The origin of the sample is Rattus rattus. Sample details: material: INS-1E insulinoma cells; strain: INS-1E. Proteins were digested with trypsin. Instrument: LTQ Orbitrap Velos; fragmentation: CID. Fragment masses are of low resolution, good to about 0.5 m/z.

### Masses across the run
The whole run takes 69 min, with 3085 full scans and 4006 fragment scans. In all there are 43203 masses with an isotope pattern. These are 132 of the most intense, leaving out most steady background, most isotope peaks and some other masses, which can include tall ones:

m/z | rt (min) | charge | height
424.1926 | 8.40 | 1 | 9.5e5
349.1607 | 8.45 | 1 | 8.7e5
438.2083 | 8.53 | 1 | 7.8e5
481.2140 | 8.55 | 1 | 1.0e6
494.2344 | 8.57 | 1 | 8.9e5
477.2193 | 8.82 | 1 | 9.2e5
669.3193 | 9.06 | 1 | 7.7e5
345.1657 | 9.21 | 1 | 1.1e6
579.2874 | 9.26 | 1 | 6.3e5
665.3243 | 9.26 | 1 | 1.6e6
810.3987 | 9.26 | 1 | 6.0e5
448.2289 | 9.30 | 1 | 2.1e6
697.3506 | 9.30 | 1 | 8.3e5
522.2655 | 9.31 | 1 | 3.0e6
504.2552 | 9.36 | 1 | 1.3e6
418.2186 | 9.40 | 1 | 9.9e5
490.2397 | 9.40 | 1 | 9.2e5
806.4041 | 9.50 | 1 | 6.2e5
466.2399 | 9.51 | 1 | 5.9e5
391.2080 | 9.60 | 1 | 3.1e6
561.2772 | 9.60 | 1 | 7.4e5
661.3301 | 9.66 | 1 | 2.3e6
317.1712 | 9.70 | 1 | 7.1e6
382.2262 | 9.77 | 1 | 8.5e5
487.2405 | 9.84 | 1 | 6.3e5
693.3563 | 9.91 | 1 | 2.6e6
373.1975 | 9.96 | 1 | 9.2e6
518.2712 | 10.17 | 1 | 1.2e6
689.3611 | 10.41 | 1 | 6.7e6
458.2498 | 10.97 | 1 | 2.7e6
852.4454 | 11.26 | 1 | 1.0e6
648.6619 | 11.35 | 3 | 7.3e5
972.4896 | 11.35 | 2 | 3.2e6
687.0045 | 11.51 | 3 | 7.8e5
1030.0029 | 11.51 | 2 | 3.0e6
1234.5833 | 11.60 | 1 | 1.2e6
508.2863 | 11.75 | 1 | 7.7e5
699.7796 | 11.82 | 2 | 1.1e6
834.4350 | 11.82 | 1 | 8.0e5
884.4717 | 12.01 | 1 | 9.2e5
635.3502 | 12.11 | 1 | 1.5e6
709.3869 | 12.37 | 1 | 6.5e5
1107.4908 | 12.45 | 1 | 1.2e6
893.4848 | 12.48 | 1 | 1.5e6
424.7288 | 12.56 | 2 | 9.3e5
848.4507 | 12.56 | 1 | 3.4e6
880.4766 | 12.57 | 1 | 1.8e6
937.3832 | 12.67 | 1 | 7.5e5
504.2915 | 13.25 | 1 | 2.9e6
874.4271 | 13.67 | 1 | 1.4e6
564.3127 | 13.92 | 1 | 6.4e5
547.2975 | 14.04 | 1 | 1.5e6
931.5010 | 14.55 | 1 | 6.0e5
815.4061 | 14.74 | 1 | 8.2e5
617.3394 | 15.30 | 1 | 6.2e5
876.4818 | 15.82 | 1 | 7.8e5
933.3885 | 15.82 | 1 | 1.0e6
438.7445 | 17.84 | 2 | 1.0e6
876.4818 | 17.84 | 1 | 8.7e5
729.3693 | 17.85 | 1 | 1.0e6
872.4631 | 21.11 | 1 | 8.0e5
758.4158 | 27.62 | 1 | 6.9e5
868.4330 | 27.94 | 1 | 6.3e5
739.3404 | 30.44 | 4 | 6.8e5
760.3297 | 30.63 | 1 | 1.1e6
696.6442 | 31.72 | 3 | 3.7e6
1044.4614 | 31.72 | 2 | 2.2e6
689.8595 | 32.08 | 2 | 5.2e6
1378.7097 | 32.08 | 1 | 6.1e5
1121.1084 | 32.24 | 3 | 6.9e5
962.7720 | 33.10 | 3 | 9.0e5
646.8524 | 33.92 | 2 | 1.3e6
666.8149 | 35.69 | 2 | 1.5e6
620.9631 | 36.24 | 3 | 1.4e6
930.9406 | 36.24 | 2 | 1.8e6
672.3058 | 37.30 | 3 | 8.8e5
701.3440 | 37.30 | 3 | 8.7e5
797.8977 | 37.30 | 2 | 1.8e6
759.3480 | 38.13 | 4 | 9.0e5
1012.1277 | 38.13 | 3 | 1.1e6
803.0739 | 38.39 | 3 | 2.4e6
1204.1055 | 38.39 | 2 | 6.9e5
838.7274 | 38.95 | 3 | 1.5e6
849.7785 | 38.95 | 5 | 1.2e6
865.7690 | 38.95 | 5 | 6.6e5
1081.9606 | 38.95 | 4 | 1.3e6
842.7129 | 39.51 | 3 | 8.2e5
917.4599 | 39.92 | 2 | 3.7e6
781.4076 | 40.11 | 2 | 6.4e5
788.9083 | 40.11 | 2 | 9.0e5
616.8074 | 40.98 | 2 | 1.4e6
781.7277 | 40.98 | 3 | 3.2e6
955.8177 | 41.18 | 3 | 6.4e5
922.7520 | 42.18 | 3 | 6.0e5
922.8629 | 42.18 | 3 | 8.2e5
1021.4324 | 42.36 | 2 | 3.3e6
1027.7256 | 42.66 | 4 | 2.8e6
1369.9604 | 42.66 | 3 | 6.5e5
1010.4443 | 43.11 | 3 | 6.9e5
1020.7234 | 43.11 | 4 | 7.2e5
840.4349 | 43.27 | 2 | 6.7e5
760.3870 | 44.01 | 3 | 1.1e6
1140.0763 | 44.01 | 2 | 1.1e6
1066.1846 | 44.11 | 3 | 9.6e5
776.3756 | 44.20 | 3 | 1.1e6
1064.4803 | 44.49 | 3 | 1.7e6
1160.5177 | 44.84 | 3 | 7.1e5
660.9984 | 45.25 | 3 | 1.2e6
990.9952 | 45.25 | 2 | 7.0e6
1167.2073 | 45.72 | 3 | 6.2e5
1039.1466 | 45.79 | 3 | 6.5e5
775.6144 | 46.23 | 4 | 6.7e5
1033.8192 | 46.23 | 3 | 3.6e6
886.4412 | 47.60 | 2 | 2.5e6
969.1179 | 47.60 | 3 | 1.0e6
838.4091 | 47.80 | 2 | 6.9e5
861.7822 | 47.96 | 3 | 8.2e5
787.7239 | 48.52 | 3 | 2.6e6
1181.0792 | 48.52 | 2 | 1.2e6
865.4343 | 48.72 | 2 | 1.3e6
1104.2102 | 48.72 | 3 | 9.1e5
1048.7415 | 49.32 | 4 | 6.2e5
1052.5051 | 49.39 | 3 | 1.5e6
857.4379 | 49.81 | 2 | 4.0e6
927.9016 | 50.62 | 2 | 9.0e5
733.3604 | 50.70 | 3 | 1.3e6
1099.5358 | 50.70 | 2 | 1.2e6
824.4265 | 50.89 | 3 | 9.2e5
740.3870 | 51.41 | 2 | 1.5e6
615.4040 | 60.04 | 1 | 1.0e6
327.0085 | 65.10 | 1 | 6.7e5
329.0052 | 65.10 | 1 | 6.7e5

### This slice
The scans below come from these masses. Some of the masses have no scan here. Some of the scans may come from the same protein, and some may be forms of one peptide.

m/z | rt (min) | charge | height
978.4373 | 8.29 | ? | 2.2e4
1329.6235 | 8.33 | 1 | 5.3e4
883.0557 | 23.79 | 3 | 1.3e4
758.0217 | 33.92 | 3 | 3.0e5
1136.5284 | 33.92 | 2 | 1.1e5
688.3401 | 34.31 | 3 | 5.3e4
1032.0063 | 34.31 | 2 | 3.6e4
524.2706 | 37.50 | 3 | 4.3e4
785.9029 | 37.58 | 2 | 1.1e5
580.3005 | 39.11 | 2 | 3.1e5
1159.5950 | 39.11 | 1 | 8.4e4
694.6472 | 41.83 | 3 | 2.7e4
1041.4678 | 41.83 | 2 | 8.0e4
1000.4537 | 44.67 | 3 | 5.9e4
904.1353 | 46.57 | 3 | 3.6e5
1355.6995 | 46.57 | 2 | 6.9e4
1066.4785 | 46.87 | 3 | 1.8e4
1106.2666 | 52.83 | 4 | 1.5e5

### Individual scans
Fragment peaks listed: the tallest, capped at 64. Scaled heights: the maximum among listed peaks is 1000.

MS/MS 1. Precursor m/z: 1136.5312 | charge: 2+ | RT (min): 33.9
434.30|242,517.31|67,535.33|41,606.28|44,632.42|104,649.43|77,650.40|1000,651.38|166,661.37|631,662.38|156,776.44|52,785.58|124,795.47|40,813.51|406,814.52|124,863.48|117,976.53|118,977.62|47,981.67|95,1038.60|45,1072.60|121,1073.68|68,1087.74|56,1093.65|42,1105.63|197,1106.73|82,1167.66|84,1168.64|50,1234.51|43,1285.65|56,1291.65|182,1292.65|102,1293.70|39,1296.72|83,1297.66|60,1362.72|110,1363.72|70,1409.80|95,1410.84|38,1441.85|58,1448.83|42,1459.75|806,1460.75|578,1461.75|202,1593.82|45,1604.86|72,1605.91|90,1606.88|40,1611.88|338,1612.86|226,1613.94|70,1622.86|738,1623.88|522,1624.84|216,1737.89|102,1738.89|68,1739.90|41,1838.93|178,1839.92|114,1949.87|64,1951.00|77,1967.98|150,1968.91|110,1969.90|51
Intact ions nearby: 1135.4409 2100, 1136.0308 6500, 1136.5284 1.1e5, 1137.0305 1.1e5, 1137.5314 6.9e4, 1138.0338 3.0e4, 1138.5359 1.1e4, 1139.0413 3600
Hits:
1. [+304.2054]-ETDYPAGEELSDSGQVDR (prob. 0.99)
Protein: C-Jun-amino-terminal kinase-interacting protein 4 (Spag9, A0A0G2K6E8, Rattus norvegicus)
Fragment assignments: 650.40 b3, 1459.75 y14, 1622.86 y15, 661.37 y6, 1460.75 y14 M+1, 1623.88 y15 M+1, 813.51 b4, 1611.88 b12, 434.30 b1, 1612.86 b12 M+1, 1105.63 y10, 1291.65 y12, 1838.93 y17, 651.38 b3 M+1, 662.38 y6 M+1, 785.58 a4, 814.52 b4 M+1, 976.53 y9, 863.48 y8, 1839.92 y17 M+1, 1362.72 y13, 632.42 b3-H2O, 1292.65 y12 M+1, 1737.89 y16 or b14-H2O, 1409.80 b10, 981.67 b6, 1167.66 b8, 1296.72 b9, 1106.73 y10 M+1, 1604.86 y15-H2O, 1363.72 y13 M+1, 1297.66 b9 M+1, 1441.85 y14-H2O, 776.44 y7, 1168.64 b8 M+1, 977.62 y9 M+1, 1038.60 b7, 1593.82 b12-H2O, 1234.51 y11, 535.33 b2, 795.47 b4-H2O, 1410.84 b10 M+1

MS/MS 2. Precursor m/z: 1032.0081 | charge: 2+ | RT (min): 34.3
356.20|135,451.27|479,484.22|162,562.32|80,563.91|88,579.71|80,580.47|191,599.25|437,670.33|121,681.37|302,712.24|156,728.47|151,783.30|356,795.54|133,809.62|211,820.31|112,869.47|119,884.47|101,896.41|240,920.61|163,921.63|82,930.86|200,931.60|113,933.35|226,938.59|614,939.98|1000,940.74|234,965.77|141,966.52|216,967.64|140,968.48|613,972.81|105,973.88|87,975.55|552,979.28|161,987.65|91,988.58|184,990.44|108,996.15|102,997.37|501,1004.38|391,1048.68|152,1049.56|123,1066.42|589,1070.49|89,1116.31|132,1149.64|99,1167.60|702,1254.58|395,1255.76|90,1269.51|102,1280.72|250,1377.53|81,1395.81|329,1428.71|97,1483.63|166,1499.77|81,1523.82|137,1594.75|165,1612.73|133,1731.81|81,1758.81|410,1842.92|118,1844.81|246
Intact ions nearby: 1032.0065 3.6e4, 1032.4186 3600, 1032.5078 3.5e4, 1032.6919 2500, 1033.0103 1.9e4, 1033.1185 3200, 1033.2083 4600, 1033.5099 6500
Hits:
1. [+42.0106]-AAPEEQDLTQEQTEK[+304.2054] (prob. 0.99)
Protein: FAS-associated factor 2 (rCG_24095, A6KAX8, Rattus norvegicus)
Fragment assignments: 939.98 y13(2+), 1167.60 y7, 938.59 y5, 1066.42 y6, 975.55 y14(2+), 997.37 b9, 451.27 y1, 1254.58 b11, 783.30 b7, 1395.81 y9, 681.37 y3, 1280.72 y8, 896.41 b8, 809.62 y4, 580.47 y2, 1483.63 b13, 1594.75 b14-H2O, 920.61 y5-H2O, 1523.82 y10, 1612.73 b14, 1149.64 y7-H2O, 1255.76 b11 M+1, 921.63 y5-H2O M+1, 562.32 y2-H2O

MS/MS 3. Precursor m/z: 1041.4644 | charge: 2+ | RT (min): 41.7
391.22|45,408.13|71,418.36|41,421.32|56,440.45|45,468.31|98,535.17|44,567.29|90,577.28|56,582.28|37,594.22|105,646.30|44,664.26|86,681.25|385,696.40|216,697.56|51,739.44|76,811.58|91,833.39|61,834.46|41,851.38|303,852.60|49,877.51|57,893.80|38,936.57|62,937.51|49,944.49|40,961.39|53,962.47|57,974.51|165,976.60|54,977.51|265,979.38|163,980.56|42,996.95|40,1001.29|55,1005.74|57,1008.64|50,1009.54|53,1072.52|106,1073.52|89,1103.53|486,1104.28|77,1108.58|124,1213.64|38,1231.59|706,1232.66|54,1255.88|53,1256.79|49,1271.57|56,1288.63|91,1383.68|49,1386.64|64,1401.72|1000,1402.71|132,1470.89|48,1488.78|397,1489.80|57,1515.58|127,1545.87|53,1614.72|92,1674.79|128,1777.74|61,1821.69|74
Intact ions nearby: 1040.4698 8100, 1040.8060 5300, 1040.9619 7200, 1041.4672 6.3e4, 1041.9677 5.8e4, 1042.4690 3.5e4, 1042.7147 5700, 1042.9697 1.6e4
Hits:
1. [+304.2054]-YVEDYEQGLSGEM[+15.9949]NQ (prob. 0.99)
Protein: P2X purinoceptor 4 (P2rx4, P51577, Rattus norvegicus)
Fragment assignments: 1401.72 b9, 1231.59 b7, 1103.53 b6, 1488.78 b10, 681.25 y6, 851.38 y8, 696.40 b3, 974.51 b5, 979.38 y9, 1402.71 b9 M+1, 1674.79 b12, 1515.58 y13, 1108.58 y10, 594.22 y5, 468.31 b1, 1614.72 y14, 1288.63 b8, 811.58 b4, 567.29 b2, 664.26 y6-NH3, 1821.69 b13, 408.13 y3, 1386.64 y12, 833.39 y8-H2O, 962.47 y9-NH3, 1489.80 b10 M+1, 577.28 y5-NH3, 1232.66 b7 M+1, 1545.87 b11, 961.39 y9-H2O, 697.56 b3 M+1, 1383.68 b9-H2O, 391.22 y3-NH3, 980.56 y9 M+1, 834.46 y8-H2O M+1, 1213.64 b7-H2O

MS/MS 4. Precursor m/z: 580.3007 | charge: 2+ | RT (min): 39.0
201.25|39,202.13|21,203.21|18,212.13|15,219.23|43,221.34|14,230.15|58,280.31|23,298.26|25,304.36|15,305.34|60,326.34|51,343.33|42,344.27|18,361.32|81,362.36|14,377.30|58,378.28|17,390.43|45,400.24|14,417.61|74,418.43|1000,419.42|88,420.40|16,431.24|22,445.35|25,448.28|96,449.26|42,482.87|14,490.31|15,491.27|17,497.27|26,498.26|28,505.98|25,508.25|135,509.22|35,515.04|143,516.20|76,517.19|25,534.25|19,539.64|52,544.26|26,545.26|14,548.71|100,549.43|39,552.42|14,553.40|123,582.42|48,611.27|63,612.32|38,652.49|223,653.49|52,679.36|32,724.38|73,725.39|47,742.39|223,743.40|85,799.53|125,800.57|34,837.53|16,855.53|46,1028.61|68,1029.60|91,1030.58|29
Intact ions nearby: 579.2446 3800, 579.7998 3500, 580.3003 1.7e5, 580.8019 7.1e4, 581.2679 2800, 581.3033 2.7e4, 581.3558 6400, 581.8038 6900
Hits:
1. [+304.2054]-LYAM[+15.9949]NN[+0.9840]I (prob. 0.85)
2. [+304.2054]-LYAM[+15.9949]N[+0.9840]NI (prob. 0.05)
Positional isomers that this scan does not fully resolve.
Protein: Ubiquitin-conjugating enzyme E2 N (Ube2n, Q9EQX9, Rattus norvegicus)
Fragment assignments (best match): 418.43 b1, 652.49 b3, 742.39 y6, 508.25 y4, 799.53 b4, 553.40 a2, 419.42 b1 M+1, 743.40 y6 M+1, 361.32 y3, 724.38 y6-H2O, 1028.61 b6, 230.15 y2-NH3, 653.49 b3 M+1, 390.43 a1, 343.33 y3-H2O, 509.22 y4 M+1, 800.57 b4 M+1, 362.36 y3 M+1

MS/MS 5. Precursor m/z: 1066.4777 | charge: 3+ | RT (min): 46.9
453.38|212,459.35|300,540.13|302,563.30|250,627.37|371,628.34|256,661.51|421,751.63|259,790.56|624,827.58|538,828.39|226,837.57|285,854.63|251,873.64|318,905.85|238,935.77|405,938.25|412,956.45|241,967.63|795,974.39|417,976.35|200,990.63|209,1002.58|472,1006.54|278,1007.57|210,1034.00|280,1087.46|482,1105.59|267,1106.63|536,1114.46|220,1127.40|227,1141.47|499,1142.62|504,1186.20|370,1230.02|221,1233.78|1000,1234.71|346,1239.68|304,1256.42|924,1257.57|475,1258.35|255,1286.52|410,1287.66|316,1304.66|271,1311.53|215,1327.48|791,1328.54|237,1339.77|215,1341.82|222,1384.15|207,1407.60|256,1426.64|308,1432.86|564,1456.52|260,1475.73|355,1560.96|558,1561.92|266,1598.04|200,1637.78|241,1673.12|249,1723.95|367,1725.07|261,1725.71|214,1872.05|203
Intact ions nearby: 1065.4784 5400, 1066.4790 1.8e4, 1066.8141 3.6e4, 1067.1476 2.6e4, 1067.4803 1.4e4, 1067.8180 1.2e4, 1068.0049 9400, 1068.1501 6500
Hits:
1. [+304.2054]-QDLEDSLQAQQYFADANEAESW[+31.9898]M[+15.9949]R (prob. 0.85)
Protein: Spectrin alpha chain, non-erythrocytic 1 (Sptan1, P16086, Rattus norvegicus)
Fragment assignments: 1233.78 b8, 1256.42 y10, 1327.48 y11, 790.56 b4, 1432.86 b10, 1560.96 b11, 827.58 y6, 1141.47 y9, 1257.57 y10 M+1, 661.51 b3, 1286.52 b20(2+), 627.37 y4, 1186.20 b18(2+), 1723.95 b12, 1234.71 b8 M+1, 1304.66 b9, 1105.59 b7, 1561.92 b11 M+1, 1725.07 b12 M+1, 1637.78 y13, 956.45 y7, 1328.54 y11 M+1, 828.39 y6 M+1, 453.38 b5(2+)

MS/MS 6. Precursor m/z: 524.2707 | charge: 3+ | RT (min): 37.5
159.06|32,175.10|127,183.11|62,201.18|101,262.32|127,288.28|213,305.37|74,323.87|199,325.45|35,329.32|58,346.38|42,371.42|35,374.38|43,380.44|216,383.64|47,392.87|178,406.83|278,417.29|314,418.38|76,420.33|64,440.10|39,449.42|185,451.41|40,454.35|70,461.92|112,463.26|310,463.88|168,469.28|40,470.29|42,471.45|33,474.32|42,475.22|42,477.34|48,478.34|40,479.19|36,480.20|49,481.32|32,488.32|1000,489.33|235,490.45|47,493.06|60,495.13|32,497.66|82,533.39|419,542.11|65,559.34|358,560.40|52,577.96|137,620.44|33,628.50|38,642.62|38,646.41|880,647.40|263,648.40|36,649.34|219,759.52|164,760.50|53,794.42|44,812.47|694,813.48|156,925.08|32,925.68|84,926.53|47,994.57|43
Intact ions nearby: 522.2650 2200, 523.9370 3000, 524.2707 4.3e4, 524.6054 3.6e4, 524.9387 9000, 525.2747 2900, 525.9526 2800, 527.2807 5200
Hits:
1. [+304.2054]-DGN[+0.9840]GYISAAELR (prob. 0.95)
Protein: Calmodulin-1 (Calm1, P0DP29, Rattus norvegicus)
Fragment assignments: 488.32 y4, 646.41 y6, 812.47 b5, 533.39 b8-H2O(2+), 559.34 y5, 417.29 y3, 463.26 b6(2+), 406.83 b5(2+), 647.40 y6 M+1, 489.33 y4 M+1, 649.34 b4, 380.44 y7(2+), 288.28 y2, 323.87 y6(2+), 759.52 y7, 813.48 b5 M+1, 577.96 b9(2+), 175.10 y1, 461.92 y8(2+), 418.38 y3 M+1, 420.33 b1, 760.50 y7 M+1, 560.40 y5 M+1, 477.34 b2, 794.42 b5-H2O, 994.57 b7-H2O, 470.29 y4-H2O

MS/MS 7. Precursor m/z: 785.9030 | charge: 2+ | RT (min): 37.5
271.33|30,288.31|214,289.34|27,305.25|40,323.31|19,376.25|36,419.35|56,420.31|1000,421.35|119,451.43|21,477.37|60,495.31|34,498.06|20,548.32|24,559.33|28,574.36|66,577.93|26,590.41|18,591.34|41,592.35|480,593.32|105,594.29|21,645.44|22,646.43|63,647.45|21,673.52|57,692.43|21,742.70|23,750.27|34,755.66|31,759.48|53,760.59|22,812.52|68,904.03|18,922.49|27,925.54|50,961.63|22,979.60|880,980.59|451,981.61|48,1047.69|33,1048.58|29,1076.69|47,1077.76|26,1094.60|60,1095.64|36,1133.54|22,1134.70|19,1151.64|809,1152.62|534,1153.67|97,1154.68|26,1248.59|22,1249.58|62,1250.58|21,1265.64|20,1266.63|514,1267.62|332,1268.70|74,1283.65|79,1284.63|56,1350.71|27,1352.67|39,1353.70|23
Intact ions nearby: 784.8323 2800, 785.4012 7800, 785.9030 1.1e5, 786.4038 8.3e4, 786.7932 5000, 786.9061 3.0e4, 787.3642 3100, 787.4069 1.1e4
The same neutral mass as scan 6, in a different charge state and at about the same time. Recurring here: that scan's b1, b2, b5, y2, y5, y6 and y7.
Hits:
1. [+304.2054]-DGN[+0.9840]GYISAAELR (prob. 0.99)
Protein: Calmodulin-1 (Calm1, P0DP29, Rattus norvegicus)
Fragment assignments: 420.31 b1, 979.60 y9, 1151.64 y11, 1152.62 y11 M+1, 1266.63 b10-NH3, 592.35 b3, 980.59 y9 M+1, 1267.62 b10-NH3 M+1, 288.31 y2, 421.35 b1 M+1, 593.32 b3 M+1, 1283.65 b10, 812.52 b5, 574.36 b3-H2O, 646.43 y6, 1094.60 y10, 477.37 b2, 1284.63 b10 M+1, 759.48 y7, 925.54 b6, 1076.69 y10-H2O, 1095.64 y10 M+1, 271.33 y2-NH3, 559.33 y5, 922.49 y8, 1154.68 b9, 1077.76 y10-H2O M+1, 961.63 y9-H2O, 1133.54 y11-H2O, 760.59 y7 M+1, 647.45 y6 M+1, 1265.64 b10-H2O

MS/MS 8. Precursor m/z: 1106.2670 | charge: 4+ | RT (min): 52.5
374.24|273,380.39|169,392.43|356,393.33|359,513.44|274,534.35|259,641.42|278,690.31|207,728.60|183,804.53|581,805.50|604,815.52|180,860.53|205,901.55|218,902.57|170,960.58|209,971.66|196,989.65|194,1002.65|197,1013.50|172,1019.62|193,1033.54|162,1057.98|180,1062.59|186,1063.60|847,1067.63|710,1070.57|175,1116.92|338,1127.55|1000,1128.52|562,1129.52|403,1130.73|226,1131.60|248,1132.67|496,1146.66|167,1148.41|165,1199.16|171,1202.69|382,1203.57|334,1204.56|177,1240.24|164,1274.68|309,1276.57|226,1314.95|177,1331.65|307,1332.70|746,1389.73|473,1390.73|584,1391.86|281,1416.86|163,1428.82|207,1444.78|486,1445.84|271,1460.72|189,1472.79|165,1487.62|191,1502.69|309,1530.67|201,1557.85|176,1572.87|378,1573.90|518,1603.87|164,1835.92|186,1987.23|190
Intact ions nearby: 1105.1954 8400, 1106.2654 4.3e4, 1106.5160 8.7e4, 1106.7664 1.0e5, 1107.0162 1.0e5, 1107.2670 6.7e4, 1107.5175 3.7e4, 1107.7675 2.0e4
Hits:
1. [+304.2054]-SLGQNPTEAELQDM[+15.9949]INEVDADGNGTIDFPEFLTM[+31.9898]MAR (prob. 0.20)
2. [+304.2054]-SLGQNPTEAELQDM[+15.9949]INEVDADGNGTIDFPEFLTMM[+31.9898]AR (prob. 0.20)
Positional isomers that this scan does not fully resolve.
Protein: Calmodulin-1 (Calm1, P0DP29, Rattus norvegicus), if the peptide is right
Fragment assignments (best match): 1127.55 y9, 804.53 b5, 1128.52 y9 M+1, 1444.78 b11, 1389.73 y11, 1202.69 b9, 1572.87 b12, 392.43 b1, 1116.92 y20(2+), 1203.57 b9 M+1, 1274.68 y10, 1502.69 y12, 1331.65 b10, 641.42 y5, 1445.84 b11 M+1, 534.35 a3, 1131.60 b8, 901.55 b6 or y7, 1002.65 b7, 1460.72 b25(2+), 1057.98 y19-H2O(2+), 1013.50 y8-NH3, 1603.87 y13, 1416.86 a11 or y25-H2O(2+)

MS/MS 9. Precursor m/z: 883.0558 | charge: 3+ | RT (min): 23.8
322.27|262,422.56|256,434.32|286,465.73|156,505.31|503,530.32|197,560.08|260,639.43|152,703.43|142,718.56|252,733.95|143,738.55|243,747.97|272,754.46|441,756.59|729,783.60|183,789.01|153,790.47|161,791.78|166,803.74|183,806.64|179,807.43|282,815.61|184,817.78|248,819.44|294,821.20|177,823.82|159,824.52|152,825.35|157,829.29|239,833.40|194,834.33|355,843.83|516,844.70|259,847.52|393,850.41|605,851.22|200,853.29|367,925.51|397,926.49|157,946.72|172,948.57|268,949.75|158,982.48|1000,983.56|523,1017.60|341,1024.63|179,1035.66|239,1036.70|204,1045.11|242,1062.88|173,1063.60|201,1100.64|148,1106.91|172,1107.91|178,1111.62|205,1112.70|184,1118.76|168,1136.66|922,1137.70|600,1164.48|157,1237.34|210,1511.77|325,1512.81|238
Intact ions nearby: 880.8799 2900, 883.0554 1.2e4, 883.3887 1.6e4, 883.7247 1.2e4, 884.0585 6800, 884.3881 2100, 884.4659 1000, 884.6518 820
Hits:
1. [+304.2054]-EAPSTASSTPDSTEGGNDDSDFR (prob. 0.99)
Protein: Reticulon-2 (Rtn2, Q6WN19, Rattus norvegicus)
Fragment assignments: 982.48 y9, 1136.66 b9, 756.59 y14(2+), 850.41 y16(2+), 1137.70 b9 M+1, 983.56 y9 M+1, 505.31 b2, 754.46 y6, 925.51 y8, 853.29 b15-H2O(2+), 1017.60 b8-H2O, 1511.77 y14, 434.32 b1, 948.57 b7, 322.27 y2, 718.56 b12(2+), 1035.66 b8, 1512.81 y14 M+1, 1237.34 b22(2+), 1111.62 y10, 833.40 b14(2+), 1107.91 y22(2+), 1062.88 b19(2+) or y21-H2O(2+), 790.47 b5, 949.75 b7 M+1, 926.49 y8 M+1, 824.52 b14-H2O(2+), 639.43 y5

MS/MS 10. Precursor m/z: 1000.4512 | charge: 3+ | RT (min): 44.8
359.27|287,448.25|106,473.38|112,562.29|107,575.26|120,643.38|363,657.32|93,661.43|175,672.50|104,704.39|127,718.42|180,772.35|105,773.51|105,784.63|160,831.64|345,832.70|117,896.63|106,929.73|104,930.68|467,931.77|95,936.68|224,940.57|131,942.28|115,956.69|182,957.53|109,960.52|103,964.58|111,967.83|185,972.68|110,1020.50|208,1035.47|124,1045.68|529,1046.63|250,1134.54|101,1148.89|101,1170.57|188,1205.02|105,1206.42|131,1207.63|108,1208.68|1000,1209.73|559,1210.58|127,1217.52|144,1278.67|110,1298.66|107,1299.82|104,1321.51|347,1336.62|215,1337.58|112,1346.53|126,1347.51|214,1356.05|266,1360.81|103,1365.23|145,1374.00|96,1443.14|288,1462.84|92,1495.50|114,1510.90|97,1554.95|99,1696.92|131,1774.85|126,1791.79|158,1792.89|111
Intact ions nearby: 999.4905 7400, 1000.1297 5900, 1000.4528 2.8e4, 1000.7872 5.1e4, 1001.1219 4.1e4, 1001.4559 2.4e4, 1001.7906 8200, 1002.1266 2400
Hits:
1. [+304.2054]-GSLVGLVDYPDDEEEDEEEESSPR (prob. 0.90)
Protein: RCG23322, isoform CRA_a (Ppp4r3b, A6JQA6, Rattus norvegicus)
Fragment assignments: 1208.68 b9, 1209.73 b9 M+1, 1045.68 b8, 930.68 b7, 643.38 b4-H2O, 1321.51 b21(2+), 831.64 b6, 359.27 y3, 1046.63 b8 M+1, 718.42 b5, 661.43 b4, 1791.79 y15, 1206.42 y10, 704.39 y6, 1035.47 y17(2+), 575.26 y5, 832.70 b6 M+1, 1792.89 y15 M+1, 562.29 b3, 896.63 y15(2+), 1148.89 b18(2+), 931.77 b7 M+1

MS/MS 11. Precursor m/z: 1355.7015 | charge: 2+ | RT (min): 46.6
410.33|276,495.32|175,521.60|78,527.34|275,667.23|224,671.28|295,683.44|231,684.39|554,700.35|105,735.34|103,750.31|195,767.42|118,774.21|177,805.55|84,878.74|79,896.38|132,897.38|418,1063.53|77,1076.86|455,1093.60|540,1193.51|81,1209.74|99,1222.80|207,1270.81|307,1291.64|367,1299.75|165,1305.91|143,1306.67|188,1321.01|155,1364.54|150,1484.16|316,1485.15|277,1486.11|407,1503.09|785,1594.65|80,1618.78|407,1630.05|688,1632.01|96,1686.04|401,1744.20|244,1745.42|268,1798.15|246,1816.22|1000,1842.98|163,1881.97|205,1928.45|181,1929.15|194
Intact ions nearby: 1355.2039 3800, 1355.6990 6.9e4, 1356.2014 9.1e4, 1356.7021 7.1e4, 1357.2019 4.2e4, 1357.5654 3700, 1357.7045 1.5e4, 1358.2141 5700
Hits:
1. [+42.0106]-M[+15.9949]ESYDVIANQPVVIDNGSGVIK[+304.2054] (prob. 0.90)
Protein: Alpha-centractin (Actr1a, P85515, Rattus norvegicus)
Fragment assignments: 1630.05 y13, 684.39 b5, 1093.60 y8, 1798.15 y15-NH3, 1744.20 y14, 1306.67 b11, 1928.45 y16, 1305.91 y10, 896.38 b7, 1209.74 b10, 878.74 b7-H2O, 1063.53 b9-H2O

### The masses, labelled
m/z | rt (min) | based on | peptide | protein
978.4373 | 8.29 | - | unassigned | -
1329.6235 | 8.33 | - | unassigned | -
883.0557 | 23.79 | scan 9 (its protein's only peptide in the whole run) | [+304.2054]-EAPSTASSTPDSTEGGNDDSDFR | Rtn2 (rests on one peptide)
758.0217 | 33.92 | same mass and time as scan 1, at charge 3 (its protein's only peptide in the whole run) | [+304.2054]-ETDYPAGEELSDSGQVDR | Spag9 (rests on one peptide)
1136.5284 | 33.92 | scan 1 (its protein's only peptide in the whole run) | [+304.2054]-ETDYPAGEELSDSGQVDR | Spag9 (rests on one peptide)
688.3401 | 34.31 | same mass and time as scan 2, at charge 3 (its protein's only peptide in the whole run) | [+42.0106]-AAPEEQDLTQEQTEK[+304.2054] | FAS-associated factor 2 (A6KAX8) (rests on one peptide)
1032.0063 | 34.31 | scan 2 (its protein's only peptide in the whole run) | [+42.0106]-AAPEEQDLTQEQTEK[+304.2054] | FAS-associated factor 2 (A6KAX8) (rests on one peptide)
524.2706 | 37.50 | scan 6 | [+304.2054]-DGN[+0.9840]GYISAAELR | Calm1
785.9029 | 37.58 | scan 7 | [+304.2054]-DGN[+0.9840]GYISAAELR | Calm1
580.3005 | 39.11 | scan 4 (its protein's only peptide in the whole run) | [+304.2054]-LYAM[+15.9949]NN[+0.9840]I (site uncertain) | Ube2n (rests on one peptide)
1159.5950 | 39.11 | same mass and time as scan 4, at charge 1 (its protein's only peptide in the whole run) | [+304.2054]-LYAM[+15.9949]NN[+0.9840]I (site uncertain) | Ube2n (rests on one peptide)
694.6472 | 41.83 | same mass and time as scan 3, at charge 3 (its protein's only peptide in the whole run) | [+304.2054]-YVEDYEQGLSGEM[+15.9949]NQ | P2rx4 (rests on one peptide)
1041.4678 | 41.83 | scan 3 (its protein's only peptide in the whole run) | [+304.2054]-YVEDYEQGLSGEM[+15.9949]NQ | P2rx4 (rests on one peptide)
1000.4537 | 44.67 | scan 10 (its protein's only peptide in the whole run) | [+304.2054]-GSLVGLVDYPDDEEEDEEEESSPR | Ppp4r3b (rests on one peptide)
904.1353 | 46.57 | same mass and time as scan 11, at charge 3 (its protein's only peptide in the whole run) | [+42.0106]-M[+15.9949]ESYDVIANQPVVIDNGSGVIK[+304.2054] | Actr1a (rests on one peptide)
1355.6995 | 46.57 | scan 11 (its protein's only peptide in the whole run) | [+42.0106]-M[+15.9949]ESYDVIANQPVVIDNGSGVIK[+304.2054] | Actr1a (rests on one peptide)
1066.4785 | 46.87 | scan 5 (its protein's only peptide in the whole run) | [+304.2054]-QDLEDSLQAQQYFADANEAESW[+31.9898]M[+15.9949]R | Sptan1 (rests on one peptide)
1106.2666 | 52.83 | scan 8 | [+304.2054]-SLGQNPTEAELQDM[+15.9949]INEVDADGNGTIDFPEFLTM[+31.9898]MAR (only a guess) | Calm1, if the peptide is right